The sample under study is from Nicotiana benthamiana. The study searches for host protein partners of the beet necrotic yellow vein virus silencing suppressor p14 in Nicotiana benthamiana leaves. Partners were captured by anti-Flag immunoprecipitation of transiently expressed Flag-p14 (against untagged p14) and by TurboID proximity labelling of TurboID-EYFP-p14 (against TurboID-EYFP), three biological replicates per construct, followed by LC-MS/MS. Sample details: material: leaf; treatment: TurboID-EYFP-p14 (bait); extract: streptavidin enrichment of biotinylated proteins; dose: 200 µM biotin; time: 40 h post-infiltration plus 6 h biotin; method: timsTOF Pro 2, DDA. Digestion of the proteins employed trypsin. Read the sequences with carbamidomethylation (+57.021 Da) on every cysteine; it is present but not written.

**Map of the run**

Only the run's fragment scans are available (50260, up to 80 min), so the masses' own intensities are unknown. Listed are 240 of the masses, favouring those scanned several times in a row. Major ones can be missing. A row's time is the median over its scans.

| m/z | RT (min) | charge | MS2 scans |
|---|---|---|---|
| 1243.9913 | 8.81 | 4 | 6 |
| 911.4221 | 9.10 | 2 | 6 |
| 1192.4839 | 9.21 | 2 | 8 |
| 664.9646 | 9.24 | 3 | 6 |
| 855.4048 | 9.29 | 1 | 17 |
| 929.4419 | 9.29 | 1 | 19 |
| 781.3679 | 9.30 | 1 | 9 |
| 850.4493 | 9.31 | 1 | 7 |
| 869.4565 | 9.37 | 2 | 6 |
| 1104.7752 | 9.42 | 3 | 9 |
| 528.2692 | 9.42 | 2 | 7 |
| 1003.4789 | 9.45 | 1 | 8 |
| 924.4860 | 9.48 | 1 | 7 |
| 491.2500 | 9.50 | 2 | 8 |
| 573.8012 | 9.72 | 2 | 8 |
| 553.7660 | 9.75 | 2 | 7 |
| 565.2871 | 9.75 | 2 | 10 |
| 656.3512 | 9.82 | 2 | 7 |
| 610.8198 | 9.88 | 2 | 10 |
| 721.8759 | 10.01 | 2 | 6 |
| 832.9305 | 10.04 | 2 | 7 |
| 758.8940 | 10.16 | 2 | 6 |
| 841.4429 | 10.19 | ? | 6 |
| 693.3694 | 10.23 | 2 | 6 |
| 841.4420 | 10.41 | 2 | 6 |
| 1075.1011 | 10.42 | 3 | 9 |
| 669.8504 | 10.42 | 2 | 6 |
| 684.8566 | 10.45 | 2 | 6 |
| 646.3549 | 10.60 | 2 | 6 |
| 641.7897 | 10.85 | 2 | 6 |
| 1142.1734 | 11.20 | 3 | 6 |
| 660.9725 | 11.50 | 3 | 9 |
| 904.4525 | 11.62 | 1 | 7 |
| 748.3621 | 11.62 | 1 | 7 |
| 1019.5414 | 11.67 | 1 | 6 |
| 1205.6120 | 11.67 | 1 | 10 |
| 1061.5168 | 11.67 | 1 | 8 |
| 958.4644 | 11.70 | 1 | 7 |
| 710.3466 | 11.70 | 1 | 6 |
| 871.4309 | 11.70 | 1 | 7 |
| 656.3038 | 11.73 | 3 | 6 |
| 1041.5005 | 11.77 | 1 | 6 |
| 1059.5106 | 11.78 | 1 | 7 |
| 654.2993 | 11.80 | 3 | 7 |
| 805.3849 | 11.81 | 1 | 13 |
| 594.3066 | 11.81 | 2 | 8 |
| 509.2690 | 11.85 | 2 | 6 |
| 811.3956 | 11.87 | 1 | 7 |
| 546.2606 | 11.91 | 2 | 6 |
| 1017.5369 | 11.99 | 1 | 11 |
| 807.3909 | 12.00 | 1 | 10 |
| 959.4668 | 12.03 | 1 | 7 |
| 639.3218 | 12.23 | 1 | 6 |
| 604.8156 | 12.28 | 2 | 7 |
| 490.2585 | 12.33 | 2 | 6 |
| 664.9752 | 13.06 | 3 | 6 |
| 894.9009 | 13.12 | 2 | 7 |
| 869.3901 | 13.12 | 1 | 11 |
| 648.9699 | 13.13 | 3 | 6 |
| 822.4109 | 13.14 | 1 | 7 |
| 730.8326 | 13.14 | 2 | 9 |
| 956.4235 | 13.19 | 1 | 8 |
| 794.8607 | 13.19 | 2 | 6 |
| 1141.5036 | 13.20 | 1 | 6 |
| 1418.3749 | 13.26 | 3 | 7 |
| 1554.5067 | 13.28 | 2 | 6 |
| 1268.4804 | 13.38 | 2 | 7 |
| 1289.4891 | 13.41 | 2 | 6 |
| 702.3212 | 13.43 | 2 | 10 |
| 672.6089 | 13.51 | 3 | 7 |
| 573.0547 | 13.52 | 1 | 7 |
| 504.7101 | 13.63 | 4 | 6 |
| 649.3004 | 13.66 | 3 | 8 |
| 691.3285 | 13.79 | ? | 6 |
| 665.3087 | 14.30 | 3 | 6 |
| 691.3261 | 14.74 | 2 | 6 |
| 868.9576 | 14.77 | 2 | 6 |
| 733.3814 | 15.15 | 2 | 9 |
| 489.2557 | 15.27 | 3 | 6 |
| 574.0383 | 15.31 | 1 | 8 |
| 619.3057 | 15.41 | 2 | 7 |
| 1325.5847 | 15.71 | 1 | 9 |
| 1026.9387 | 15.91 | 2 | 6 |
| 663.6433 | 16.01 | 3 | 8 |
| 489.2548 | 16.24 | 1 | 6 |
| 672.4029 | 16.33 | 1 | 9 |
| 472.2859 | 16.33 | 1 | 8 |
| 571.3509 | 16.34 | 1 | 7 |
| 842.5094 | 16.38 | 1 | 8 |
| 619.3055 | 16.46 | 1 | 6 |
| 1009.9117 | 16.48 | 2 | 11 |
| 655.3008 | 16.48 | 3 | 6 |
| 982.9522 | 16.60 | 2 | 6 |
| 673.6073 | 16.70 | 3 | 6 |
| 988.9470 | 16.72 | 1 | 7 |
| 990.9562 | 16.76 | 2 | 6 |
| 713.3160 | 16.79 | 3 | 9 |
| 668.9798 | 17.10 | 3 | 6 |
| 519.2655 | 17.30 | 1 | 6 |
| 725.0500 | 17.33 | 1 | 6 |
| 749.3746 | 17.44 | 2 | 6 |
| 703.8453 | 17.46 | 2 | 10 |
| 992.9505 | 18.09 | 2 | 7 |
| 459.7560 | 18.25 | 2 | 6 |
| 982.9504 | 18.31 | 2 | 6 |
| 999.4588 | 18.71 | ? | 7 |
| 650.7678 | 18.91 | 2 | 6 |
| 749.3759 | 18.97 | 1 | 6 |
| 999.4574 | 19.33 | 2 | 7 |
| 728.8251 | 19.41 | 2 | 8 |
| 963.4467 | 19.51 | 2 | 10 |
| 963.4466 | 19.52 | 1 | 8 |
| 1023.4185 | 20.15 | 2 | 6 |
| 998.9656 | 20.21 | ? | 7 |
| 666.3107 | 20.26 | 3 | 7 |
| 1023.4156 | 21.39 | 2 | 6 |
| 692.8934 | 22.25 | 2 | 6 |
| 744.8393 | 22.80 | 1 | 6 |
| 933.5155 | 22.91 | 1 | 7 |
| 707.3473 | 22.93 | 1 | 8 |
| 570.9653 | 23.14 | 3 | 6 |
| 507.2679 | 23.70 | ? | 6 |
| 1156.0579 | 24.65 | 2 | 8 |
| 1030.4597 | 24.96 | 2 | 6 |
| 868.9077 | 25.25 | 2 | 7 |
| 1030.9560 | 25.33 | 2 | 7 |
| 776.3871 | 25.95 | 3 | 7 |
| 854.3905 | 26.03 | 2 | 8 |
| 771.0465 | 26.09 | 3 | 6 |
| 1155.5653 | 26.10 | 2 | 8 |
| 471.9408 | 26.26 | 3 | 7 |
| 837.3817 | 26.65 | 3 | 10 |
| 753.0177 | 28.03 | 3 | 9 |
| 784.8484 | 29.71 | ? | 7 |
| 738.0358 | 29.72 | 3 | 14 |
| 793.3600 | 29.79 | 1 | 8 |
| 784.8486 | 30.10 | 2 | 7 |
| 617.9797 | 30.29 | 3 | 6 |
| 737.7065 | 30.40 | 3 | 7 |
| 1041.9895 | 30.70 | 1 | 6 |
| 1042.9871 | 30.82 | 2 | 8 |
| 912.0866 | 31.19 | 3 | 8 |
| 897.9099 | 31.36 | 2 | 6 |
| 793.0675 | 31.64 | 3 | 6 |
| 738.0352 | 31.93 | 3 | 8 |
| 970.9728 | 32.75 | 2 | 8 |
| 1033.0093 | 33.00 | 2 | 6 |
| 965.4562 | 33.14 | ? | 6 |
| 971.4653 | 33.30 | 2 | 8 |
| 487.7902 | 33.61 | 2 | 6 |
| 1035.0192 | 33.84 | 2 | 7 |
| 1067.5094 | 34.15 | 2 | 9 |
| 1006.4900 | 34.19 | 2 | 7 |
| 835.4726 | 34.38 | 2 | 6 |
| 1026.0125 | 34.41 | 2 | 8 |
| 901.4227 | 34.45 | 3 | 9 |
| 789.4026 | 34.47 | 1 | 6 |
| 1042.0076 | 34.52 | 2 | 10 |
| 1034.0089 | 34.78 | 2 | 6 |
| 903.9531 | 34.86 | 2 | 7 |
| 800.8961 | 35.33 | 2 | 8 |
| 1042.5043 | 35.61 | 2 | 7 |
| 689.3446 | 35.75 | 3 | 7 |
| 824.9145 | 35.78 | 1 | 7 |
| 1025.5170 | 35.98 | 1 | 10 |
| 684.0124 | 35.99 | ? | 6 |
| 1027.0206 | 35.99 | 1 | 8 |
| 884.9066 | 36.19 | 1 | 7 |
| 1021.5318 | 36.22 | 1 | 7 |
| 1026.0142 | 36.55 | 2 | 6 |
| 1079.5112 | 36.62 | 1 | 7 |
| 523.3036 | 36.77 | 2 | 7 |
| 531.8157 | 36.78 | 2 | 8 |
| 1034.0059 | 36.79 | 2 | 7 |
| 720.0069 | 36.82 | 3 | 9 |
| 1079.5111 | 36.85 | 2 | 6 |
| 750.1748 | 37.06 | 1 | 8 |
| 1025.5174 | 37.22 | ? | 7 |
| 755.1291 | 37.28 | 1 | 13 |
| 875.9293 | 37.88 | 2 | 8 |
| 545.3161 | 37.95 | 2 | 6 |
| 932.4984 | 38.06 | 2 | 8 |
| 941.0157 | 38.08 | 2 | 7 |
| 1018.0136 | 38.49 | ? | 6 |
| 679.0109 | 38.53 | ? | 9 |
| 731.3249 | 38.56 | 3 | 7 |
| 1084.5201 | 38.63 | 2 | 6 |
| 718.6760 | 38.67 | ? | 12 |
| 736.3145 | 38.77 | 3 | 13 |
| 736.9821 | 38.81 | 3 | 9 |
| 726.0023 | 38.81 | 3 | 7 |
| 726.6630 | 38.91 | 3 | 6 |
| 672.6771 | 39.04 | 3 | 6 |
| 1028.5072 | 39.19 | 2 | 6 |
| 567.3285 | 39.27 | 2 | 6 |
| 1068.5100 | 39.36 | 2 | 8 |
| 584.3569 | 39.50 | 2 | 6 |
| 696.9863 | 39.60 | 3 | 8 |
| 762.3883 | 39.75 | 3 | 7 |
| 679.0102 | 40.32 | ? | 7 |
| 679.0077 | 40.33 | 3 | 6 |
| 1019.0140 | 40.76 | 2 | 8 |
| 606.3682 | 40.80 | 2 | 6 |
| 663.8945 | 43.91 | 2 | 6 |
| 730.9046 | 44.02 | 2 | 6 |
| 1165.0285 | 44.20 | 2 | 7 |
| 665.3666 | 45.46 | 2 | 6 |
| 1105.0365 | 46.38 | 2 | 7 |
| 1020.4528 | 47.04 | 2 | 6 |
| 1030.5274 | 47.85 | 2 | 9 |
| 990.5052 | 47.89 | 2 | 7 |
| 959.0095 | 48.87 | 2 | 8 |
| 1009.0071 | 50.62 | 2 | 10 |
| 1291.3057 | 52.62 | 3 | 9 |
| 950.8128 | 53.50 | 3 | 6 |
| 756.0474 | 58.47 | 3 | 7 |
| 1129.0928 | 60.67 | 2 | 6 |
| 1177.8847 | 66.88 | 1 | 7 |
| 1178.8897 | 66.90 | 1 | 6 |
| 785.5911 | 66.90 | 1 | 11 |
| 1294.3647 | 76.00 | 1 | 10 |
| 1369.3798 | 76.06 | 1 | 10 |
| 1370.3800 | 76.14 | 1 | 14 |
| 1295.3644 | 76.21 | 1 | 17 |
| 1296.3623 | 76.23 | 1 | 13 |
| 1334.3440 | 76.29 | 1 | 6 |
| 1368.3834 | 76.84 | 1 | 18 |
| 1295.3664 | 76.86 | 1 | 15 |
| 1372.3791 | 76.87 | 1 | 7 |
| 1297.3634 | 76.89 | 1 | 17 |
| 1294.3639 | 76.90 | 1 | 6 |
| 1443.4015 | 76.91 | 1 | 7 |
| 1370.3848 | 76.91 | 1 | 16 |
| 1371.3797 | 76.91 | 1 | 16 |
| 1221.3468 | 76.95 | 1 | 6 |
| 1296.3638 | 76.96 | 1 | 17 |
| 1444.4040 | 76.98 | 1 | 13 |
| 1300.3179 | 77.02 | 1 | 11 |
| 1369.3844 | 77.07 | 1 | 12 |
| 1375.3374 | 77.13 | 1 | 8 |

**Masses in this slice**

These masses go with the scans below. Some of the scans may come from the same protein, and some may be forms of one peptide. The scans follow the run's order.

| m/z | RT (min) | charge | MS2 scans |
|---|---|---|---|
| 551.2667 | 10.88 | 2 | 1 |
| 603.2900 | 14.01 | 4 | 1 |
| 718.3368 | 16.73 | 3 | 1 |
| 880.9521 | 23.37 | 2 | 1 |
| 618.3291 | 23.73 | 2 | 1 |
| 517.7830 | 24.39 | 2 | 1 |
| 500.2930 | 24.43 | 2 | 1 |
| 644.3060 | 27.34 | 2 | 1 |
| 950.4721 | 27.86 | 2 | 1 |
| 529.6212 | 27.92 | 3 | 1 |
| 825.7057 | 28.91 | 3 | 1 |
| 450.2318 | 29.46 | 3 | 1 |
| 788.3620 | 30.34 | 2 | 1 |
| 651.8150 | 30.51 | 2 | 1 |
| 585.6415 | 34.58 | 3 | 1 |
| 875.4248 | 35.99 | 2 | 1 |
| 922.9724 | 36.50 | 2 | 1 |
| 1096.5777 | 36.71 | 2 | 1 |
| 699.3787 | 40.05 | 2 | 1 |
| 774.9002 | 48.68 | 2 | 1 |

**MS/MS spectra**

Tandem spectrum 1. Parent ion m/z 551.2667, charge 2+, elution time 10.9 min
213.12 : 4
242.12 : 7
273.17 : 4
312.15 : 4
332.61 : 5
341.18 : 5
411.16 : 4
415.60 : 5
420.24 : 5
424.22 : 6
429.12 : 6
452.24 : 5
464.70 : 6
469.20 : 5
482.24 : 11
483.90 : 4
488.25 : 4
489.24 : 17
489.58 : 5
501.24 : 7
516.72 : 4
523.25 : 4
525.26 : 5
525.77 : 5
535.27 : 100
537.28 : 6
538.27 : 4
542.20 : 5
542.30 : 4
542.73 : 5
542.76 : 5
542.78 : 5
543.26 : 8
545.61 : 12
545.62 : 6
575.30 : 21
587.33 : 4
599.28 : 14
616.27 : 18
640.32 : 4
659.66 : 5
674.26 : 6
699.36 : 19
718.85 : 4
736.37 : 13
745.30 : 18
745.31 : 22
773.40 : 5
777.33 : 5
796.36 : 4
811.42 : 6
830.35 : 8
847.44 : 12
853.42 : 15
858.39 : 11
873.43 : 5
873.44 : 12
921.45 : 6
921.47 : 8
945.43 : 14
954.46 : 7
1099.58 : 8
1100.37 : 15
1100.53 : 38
Potential peptides:
- GVSLEDNDPR | very likely
Fragment assignments:
464.70: y8-NH3++
501.24: y4
542.76: prec-NH3++
616.27: y5
745.31: y6
830.35: b8
858.39: y7
945.43: y8

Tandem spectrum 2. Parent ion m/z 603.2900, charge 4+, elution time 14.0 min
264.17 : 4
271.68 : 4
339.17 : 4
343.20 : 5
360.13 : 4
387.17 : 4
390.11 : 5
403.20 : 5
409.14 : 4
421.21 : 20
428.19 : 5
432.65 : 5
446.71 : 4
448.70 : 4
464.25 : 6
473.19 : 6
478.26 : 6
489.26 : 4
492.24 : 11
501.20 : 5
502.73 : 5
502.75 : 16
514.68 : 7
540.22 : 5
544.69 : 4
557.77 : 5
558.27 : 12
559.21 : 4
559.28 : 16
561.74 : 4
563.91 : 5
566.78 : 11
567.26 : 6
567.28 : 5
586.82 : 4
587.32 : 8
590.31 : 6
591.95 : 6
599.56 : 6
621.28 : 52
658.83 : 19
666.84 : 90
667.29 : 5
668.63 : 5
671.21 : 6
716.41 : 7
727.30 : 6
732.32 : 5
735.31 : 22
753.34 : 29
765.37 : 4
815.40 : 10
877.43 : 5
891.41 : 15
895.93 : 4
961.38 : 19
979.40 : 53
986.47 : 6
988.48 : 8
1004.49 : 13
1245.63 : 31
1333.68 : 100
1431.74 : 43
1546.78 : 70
Potential peptides:
- KYEAEDQDVSLQLSEQDREK | near certain
Fragment assignments:
264.17: a2
403.20: b3-H2O
421.21: b3
464.25: a4
492.24: b4
502.75: y8++
557.77: y9-H2O++
558.27: y9-NH3++
566.78: y9++
621.28: b5
666.84: y11++
765.37: y13-NH3++
891.41: y7
961.38: b8-H2O
979.40: b8
986.47: y17-H2O++
1004.49: y8
1245.63: y10
1431.74: y12
1546.78: y13

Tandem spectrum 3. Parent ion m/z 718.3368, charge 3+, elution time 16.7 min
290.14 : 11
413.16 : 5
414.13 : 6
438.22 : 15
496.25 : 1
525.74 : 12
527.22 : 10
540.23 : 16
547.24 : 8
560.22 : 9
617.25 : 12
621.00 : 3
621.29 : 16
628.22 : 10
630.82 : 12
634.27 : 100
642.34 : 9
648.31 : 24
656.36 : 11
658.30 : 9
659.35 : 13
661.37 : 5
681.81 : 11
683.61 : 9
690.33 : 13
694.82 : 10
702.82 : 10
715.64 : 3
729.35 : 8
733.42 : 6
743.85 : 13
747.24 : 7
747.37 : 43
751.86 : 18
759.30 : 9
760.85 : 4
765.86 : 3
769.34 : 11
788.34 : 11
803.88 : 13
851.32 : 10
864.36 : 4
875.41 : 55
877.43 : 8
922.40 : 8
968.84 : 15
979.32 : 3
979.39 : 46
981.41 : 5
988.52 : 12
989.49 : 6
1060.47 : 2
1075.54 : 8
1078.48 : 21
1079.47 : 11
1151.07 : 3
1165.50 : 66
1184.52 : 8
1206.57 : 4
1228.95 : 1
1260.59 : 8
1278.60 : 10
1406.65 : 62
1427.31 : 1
Compared with scan 2, the neutral mass is about 257.14 Da lighter. The peaks in common include that scan's b5 and b8. Shifted by that mass: scan 2's y7 to 634.27 (y5 here).
Potential peptides:
- KYEAEDQDVSLQLSEQDR | near certain
Fragment assignments:
290.14: y2
438.22: y7++
547.24: y4
617.25: y5-NH3
621.29: b5
634.27: y5
694.82: b12-H2O++
729.35: y6-H2O
747.37: y6
751.86: b13-NH3++
803.88: b14++
864.36: b7
875.41: y7
922.40: y16-H2O++
979.39: b8
988.52: y8
1060.47: b9-H2O
1075.54: y9
1078.48: b9
1165.50: b10
1260.59: b11-H2O
1278.60: b11
1406.65: b12

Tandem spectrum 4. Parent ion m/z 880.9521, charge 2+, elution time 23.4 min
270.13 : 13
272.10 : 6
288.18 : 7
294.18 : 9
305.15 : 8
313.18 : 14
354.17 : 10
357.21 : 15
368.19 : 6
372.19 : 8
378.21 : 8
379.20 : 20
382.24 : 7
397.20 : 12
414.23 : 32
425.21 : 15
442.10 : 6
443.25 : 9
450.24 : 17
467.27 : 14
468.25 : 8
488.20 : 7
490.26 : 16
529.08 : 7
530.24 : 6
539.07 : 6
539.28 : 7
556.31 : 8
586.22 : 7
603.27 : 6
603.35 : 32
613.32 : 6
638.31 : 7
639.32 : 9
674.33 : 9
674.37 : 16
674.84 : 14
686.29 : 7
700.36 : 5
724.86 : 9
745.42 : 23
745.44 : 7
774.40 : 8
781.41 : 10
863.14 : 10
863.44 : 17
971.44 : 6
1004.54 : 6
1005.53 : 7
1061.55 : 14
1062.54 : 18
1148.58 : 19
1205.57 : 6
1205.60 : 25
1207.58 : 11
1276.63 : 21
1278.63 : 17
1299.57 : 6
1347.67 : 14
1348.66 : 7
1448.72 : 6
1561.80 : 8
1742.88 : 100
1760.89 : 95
Potential peptides:
- QAITAAGSGCVAALSVER | near certain
Fragment assignments:
313.18: b3
357.21: int(AITA)
414.23: b4
467.27: b5-H2O
468.25: b5-NH3
490.26: y4
539.28: b6-NH3
556.31: b6
603.35: y5
613.32: b7
674.33: y14++
674.37: y6
674.84: y14++ 13C
700.36: b8
724.86: y15++
745.42: y7
781.41: y16++
1061.55: y10
1148.58: y11
1205.60: y12
1276.63: y13
1347.67: y14
1448.72: y15
1561.80: y16
1760.89: prec

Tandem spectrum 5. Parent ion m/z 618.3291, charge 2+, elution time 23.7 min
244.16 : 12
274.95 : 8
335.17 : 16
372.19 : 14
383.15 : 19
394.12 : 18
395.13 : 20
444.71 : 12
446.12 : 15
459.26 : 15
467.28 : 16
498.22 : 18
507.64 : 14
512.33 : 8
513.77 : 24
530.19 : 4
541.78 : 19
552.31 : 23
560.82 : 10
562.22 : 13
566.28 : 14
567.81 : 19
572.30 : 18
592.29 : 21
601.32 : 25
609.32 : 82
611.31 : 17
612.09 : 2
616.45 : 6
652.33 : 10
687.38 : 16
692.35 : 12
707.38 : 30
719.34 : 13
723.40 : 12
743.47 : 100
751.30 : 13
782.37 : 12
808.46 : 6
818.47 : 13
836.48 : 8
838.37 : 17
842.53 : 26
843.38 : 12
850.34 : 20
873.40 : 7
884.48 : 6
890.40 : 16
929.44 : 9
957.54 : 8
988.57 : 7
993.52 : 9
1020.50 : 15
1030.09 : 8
Potential peptides:
- YDDVSVTVIPK | very likely
Fragment assignments:
244.16: y2
394.12: b3
562.22: b5-H2O
609.32: prec-H2O++
743.47: y7
842.53: y8
957.54: y9

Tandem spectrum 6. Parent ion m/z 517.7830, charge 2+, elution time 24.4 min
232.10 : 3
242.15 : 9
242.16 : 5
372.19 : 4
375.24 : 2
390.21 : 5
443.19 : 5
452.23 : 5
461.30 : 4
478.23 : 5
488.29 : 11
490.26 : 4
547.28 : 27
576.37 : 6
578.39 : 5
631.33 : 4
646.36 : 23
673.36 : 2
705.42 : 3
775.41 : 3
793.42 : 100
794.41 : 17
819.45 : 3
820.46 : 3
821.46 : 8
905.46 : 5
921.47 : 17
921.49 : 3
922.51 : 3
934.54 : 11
Potential peptides:
- LQFVGDSLR | near certain
Fragment assignments:
372.19: b3-NH3
375.24: y3
452.23: y8-H2O++
488.29: b4
490.26: y4
547.28: y5
646.36: y6
775.41: y7-H2O
793.42: y7
921.47: y8

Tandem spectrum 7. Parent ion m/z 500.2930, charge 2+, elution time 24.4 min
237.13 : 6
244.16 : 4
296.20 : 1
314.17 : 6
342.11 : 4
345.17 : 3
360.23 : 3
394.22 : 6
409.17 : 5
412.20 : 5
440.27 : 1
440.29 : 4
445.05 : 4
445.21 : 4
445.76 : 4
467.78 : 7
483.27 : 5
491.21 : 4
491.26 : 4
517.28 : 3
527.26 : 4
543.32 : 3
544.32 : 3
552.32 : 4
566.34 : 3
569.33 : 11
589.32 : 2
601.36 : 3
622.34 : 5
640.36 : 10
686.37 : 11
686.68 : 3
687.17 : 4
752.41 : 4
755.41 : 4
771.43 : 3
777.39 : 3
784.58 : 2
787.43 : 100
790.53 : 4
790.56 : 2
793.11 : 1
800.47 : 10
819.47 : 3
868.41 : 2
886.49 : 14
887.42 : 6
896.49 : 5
Potential peptides:
- LVFAEPVPK | near certain
Fragment assignments:
244.16: y2
360.23: b3
394.22: y7++
440.29: y4
445.21: int(FAEP)
569.33: y5
640.36: y6
787.43: y7
886.49: y8

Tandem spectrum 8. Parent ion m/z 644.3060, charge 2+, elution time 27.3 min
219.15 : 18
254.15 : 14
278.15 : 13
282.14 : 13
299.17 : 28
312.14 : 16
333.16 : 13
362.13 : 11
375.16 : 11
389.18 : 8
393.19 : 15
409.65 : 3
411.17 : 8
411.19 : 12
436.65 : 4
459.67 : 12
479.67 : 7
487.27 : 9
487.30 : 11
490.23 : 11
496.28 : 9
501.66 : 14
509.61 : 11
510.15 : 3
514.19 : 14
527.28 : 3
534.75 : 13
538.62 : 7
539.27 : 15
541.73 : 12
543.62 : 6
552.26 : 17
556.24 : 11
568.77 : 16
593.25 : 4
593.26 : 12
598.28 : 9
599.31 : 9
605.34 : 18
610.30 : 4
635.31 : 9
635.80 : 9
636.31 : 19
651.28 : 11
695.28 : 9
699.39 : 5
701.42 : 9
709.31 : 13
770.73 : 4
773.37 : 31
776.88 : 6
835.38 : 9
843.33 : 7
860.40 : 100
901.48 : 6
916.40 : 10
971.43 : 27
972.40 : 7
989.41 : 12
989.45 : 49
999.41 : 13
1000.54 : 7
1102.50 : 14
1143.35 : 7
Potential peptides: no confident match

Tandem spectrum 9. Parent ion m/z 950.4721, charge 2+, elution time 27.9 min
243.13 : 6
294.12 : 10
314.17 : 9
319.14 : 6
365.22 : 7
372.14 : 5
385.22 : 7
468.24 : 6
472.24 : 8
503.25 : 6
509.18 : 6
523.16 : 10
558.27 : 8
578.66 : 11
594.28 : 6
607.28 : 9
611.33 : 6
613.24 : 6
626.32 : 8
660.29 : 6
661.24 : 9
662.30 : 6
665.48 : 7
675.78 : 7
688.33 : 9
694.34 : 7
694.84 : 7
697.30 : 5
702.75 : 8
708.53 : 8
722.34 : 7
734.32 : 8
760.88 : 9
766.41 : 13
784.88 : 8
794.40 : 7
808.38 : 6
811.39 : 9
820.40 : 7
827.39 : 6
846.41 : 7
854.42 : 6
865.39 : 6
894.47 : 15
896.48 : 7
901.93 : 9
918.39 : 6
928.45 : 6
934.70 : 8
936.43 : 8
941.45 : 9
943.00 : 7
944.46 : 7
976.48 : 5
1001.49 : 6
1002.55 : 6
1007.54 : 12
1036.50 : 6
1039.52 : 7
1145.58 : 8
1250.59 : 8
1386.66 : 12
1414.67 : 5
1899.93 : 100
Potential peptides:
- LEAATDEYIQNTSVAFK | very likely
Fragment assignments:
243.13: b2
314.17: b3
365.22: y3
468.24: b5-H2O
766.41: y7
784.88: y14-H2O++
820.40: y15-H2O++
894.47: y8
1007.54: y9
1414.67: y12
1899.93: prec

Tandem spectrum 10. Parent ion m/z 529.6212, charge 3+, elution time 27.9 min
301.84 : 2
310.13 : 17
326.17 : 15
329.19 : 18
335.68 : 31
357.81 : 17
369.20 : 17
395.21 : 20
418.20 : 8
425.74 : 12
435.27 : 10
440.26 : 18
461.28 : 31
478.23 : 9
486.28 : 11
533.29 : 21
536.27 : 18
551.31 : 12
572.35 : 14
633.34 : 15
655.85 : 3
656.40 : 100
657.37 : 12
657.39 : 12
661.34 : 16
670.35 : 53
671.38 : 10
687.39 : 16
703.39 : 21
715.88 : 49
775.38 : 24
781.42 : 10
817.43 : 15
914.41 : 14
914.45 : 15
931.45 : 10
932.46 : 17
Potential peptides:
- GVLREDFNPVEIAK | very likely
Fragment assignments:
335.68: b6++
656.40: y6
670.35: b6
715.88: y12++
817.43: b7
914.45: b8-NH3
931.45: b8

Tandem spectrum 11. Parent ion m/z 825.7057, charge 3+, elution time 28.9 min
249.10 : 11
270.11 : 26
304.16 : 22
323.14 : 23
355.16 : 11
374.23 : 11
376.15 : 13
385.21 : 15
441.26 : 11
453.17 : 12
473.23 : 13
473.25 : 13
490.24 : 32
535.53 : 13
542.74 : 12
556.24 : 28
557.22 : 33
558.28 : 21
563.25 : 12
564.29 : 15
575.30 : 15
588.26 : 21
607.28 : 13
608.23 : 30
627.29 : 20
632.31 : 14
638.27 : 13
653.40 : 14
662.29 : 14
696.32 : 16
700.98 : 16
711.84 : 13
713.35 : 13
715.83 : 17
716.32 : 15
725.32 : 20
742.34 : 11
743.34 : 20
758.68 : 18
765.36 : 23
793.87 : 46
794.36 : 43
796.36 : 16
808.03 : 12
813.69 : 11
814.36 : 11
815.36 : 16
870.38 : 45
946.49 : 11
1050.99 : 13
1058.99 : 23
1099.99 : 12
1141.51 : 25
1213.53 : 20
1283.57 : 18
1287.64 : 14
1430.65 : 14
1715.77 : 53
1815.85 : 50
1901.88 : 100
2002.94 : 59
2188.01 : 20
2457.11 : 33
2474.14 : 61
Potential peptides:
- EGTANTSVEGVFAAGDVQDHEWR | near certain
Fragment assignments:
270.11: b3-H2O
385.21: int(VEGV)
490.24: y3
542.74: y8++
556.24: b6-H2O
557.22: b6-NH3
627.29: y4
715.83: y12++
742.34: y5
765.36: y13++
793.87: y14++
870.38: y6
1058.99: y19++
1141.51: y9
1283.57: y11
1430.65: y12
1715.77: y15
1901.88: y17
2002.94: y18
2188.01: y20

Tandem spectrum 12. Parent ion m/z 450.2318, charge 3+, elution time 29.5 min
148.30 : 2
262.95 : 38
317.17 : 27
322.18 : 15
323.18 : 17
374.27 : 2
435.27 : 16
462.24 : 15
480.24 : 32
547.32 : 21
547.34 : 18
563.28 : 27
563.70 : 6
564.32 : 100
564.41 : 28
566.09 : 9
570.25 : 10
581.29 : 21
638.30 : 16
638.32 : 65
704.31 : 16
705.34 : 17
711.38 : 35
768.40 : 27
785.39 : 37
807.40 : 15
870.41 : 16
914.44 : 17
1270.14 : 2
Potential peptides:
- KSTYTGFELFR | near certain
Fragment assignments:
322.18: y2
435.27: y3
462.24: b4-H2O
480.24: b4
563.28: b5-H2O
564.32: y4
581.29: b5
638.32: b6
711.38: y5
768.40: y6
785.39: b7
914.44: b8

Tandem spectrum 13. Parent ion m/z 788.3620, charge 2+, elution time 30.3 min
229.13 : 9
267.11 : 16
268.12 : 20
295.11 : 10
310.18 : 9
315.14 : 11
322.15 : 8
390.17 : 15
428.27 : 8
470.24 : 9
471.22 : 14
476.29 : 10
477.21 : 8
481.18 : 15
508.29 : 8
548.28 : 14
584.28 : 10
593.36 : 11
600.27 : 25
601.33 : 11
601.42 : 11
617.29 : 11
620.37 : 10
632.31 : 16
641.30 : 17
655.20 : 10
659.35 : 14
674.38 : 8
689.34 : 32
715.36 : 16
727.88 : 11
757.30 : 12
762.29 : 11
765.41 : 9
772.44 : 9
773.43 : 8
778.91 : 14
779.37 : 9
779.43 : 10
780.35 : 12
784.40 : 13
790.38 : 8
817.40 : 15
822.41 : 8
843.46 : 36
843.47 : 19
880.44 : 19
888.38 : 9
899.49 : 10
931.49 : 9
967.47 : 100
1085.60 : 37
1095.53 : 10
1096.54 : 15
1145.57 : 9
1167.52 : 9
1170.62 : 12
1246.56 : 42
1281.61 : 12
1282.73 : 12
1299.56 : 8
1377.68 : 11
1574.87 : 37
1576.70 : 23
Potential peptides:
- MYWQSN(deam)GDYLAVK | near certain
Fragment assignments:
267.11: a2
295.11: b2
593.36: y5
632.31: y11-H2O++
641.30: y11++
765.41: y7
880.44: y8
967.47: y9
1095.53: y10
1281.61: y11

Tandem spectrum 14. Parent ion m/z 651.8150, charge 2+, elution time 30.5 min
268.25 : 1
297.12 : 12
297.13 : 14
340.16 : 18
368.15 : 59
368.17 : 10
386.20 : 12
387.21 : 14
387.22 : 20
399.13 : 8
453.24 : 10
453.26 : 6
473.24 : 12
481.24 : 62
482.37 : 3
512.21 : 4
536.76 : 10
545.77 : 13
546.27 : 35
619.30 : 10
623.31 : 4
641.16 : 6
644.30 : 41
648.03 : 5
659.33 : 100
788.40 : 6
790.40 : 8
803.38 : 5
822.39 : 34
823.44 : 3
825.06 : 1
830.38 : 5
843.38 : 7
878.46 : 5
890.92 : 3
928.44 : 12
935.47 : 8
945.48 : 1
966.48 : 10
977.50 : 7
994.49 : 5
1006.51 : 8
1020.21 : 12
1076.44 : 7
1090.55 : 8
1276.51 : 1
Potential peptides:
- (pyro)-QANALYWSPGGR | very likely
Fragment assignments:
297.12: b3
340.16: a4
368.15: b4
453.24: a5
481.24: b5
644.30: b6
659.33: y6
822.39: y7
830.38: b7
935.47: y8
1006.51: y9

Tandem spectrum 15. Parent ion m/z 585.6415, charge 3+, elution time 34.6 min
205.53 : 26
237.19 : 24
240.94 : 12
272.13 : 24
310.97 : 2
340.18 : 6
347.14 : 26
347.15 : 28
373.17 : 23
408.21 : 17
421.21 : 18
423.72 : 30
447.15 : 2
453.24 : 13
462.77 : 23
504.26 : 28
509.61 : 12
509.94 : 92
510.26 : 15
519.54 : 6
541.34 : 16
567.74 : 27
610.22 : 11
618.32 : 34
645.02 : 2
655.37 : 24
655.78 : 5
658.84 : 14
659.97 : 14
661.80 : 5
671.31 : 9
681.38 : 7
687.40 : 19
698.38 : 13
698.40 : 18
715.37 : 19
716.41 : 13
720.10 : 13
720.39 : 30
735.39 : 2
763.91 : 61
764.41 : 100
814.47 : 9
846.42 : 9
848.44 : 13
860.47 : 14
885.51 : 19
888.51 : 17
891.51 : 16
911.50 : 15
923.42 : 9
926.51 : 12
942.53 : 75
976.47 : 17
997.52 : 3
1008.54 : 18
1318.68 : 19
Potential peptides:
- DIPIEVLELDNKNDK | likely
Fragment assignments:
423.72: y7++
509.61: y13+++
618.32: y5
658.84: y11++
715.37: y12++
763.91: y13++
764.41: y13++ 13C
846.42: y7

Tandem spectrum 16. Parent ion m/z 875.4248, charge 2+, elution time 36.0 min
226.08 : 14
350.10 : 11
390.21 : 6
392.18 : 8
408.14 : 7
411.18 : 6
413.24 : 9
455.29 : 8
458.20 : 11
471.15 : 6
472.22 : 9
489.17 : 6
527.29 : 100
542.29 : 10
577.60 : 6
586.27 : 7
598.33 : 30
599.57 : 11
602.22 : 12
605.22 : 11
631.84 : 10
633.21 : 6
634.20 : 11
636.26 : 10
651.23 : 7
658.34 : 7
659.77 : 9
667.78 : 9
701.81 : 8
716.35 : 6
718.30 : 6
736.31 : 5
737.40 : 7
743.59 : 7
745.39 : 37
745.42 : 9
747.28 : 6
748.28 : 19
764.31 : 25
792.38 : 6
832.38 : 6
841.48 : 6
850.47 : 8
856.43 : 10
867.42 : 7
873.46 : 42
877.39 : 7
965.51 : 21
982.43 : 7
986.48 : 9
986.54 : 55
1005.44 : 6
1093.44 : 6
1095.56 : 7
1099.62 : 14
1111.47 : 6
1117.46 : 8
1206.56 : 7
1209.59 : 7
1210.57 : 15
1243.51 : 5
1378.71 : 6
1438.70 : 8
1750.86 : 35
Potential peptides:
- ENEDYILQFAPPSAR | very likely
Fragment assignments:
226.08: b2-H2O
392.18: int(DYI)
408.14: int(EDY)
527.29: y5
598.33: y6
633.21: b5-H2O
634.20: b5-NH3
651.23: b5
736.31: a6
745.39: y7
747.28: b6-NH3
764.31: b6
856.43: y8-NH3
873.46: y8
877.39: b7
986.54: y9
1005.44: b8
1099.62: y10
1206.56: b10-NH3

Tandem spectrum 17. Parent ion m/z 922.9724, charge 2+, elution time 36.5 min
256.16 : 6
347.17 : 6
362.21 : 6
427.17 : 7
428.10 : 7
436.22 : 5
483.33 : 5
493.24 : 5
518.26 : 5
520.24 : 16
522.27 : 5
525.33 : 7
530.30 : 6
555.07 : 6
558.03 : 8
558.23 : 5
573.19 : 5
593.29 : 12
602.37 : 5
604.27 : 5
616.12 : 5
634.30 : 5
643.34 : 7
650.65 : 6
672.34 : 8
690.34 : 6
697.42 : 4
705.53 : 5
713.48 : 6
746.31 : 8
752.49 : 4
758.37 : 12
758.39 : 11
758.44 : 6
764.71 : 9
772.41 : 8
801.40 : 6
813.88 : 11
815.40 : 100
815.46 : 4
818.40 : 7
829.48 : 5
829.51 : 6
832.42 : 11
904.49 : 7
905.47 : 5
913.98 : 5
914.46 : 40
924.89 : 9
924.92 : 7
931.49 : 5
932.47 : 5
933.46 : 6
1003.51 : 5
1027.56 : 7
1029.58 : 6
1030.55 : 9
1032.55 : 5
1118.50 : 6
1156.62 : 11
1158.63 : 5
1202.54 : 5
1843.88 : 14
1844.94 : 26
Potential peptides:
- VSDFGLAQLVGPSSTPNR | very likely
Fragment assignments:
672.34: b7-H2O
690.34: b7
758.39: y7
772.41: y15++
815.40: y8
818.40: b8
913.98: prec-H2O++
914.46: y9
931.49: b9
1027.56: y10
1030.55: b10
1844.94: prec

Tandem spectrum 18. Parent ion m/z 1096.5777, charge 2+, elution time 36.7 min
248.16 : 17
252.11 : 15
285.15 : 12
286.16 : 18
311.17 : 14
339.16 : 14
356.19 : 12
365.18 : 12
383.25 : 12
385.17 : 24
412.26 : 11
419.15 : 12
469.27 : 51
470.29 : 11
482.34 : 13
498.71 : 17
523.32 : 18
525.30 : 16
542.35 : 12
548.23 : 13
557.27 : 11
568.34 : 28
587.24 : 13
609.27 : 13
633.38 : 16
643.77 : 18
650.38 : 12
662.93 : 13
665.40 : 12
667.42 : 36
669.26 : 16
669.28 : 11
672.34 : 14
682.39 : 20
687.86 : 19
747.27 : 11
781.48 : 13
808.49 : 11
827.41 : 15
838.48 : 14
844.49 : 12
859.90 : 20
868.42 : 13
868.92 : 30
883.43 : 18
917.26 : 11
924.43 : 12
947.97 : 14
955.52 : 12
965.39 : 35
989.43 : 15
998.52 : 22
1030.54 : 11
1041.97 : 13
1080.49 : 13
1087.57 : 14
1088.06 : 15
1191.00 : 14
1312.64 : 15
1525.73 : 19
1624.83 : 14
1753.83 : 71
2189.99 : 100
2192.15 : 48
Potential peptides:
- GQVLAVVGGGDTATEEAIYLTK | toss-up
Fragment assignments:
248.16: y2
469.27: b5
568.34: b6
650.38: b7-NH3
667.42: b7
838.48: b10
1087.57: prec-H2O++
1088.06: prec-NH3++
1525.73: y15
1624.83: y16

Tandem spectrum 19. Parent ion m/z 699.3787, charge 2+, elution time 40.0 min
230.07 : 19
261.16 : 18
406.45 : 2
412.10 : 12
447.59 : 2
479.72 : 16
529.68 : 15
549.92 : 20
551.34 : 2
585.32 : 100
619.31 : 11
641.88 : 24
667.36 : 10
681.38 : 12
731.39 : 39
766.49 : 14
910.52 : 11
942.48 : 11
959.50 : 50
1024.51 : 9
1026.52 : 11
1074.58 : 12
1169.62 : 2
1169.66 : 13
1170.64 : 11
Potential peptides:
- DIPIEVLELDNK | very likely
Fragment assignments:
261.16: y2
585.32: y10++
667.36: b6
681.38: int(PIEVLE)
731.39: y6
942.48: y8-NH3
959.50: y8

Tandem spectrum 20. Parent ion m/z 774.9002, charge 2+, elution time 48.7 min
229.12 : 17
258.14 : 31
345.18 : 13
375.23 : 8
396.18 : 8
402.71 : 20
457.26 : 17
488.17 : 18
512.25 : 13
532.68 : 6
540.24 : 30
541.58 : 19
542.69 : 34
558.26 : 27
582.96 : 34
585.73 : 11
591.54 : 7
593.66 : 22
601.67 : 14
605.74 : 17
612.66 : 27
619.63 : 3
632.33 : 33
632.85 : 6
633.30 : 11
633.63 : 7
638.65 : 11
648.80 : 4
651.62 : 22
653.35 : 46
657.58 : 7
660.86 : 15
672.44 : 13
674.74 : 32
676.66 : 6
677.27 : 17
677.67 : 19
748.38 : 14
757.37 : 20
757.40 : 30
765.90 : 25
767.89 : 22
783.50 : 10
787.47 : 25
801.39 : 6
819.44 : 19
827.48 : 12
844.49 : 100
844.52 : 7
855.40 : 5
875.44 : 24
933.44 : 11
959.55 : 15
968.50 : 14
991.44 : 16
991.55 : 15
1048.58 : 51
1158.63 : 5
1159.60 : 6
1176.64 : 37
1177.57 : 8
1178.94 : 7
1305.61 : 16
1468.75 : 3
Potential peptides:
- DLGSQGFGDLLASIR | near certain
Fragment assignments:
229.12: b2
258.14: a3
375.23: y3
540.24: b6-H2O
558.26: b6
632.33: y12++
660.86: y13++
672.44: y6
765.90: prec-H2O++
787.47: y7
827.48: y8-NH3
844.49: y8
991.55: y9
1048.58: y10
1158.63: y11-H2O
1159.60: y11-NH3
1176.64: y11

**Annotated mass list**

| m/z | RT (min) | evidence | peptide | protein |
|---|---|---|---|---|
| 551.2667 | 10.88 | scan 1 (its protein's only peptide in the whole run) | GVSLEDNDPR | phosphomevalonate kinase (A0A1U7VBJ0) (rests on one peptide) |
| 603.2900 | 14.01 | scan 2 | KYEAEDQDVSLQLSEQDREK | Eukaryotic translation initiation factor 3 subunit B-like (A0AC58RMH5) |
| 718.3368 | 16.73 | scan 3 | KYEAEDQDVSLQLSEQDR | Eukaryotic translation initiation factor 3 subunit B-like (A0AC58RMH5) |
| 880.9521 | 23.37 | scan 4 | QAITAAGSGCVAALSVER | Thioredoxin reductase (A0A1U7VL85) |
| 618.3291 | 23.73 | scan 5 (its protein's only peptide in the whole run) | YDDVSVTVIPK | Ubiquitin carboxyl-terminal hydrolase (A0A1U7YHC4) (rests on one peptide) |
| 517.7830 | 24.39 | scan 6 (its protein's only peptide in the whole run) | LQFVGDSLR | uroporphyrinogen decarboxylase (A0A1U7VUX0) (rests on one peptide) |
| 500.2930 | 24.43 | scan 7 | LVFAEPVPK | Phospholipase A I isoform X1 (A0A1U7VKC6) |
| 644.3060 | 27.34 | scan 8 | unlabelled | - |
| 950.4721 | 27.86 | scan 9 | LEAATDEYIQNTSVAFK | Phospholipase A I isoform X1 (A0A1U7VKC6) |
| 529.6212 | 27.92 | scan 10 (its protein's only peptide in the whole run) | GVLREDFNPVEIAK | indole-3-glycerol-phosphate synthase (A0A1U7Y9N8) (rests on one peptide) |
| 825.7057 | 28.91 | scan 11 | EGTANTSVEGVFAAGDVQDHEWR | Thioredoxin reductase (A0A1U7VL85) |
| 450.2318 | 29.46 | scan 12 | KSTYTGFELFR | Eukaryotic translation initiation factor 3 subunit B-like (A0AC58RMH5) |
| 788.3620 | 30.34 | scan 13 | MYWQSN(deam)GDYLAVK | Eukaryotic translation initiation factor 3 subunit B-like (A0AC58RMH5) |
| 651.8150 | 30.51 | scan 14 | (pyro)-QANALYWSPGGR | Eukaryotic translation initiation factor 3 subunit B-like (A0AC58RMH5) |
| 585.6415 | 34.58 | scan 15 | DIPIEVLELDNKNDK (uncertain) | Eukaryotic translation initiation factor 3 subunit B-like (A0AC58RMH5), if the peptide is right |
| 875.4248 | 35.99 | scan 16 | ENEDYILQFAPPSAR | Decapping nuclease (A0A1S4BM27) |
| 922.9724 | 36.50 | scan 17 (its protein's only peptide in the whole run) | VSDFGLAQLVGPSSTPNR | Probable inactive receptor kinase RLK902 (A0A1U7Y286) (rests on one peptide) |
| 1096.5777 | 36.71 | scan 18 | GQVLAVVGGGDTATEEAIYLTK (uncertain) | Thioredoxin reductase (A0A1U7VL85), if the peptide is right |
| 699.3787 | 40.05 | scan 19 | DIPIEVLELDNK | Eukaryotic translation initiation factor 3 subunit B-like (A0AC58RMH5) |
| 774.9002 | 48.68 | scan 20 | DLGSQGFGDLLASIR | Decapping nuclease (A0A1S4BM27) |

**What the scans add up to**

- Scans 2, 3, 12, 13, 14 and 19: 6 peptides of Eukaryotic translation initiation factor 3 subunit B-like (LOC107817529, A0AC58RMH5, Nicotiana tabacum). These scans cover residues 419-431, 440-450, 455-466, 518-529 and 637-656 of its 722 residues. Scan 15 may belong here too.
- Scans 4 and 11: 2 peptides of Thioredoxin reductase (LOC104218345, A0A1U7VL85, Nicotiana sylvestris). These scans cover residues 370-410 of its 550 residues. Scan 18 may belong here too.
- Scans 7 and 9: 2 peptides of Phospholipase A I isoform X1 (LOC104214328, A0A1U7VKC6, Nicotiana sylvestris). These scans cover residues 630-638 and 898-914 of its 1355 residues.
- Scans 16 and 20: 2 peptides of Decapping nuclease (LOC107809742, A0A1S4BM27, Nicotiana tabacum). These scans cover residues 266-280 and 497-511 of its 531 residues.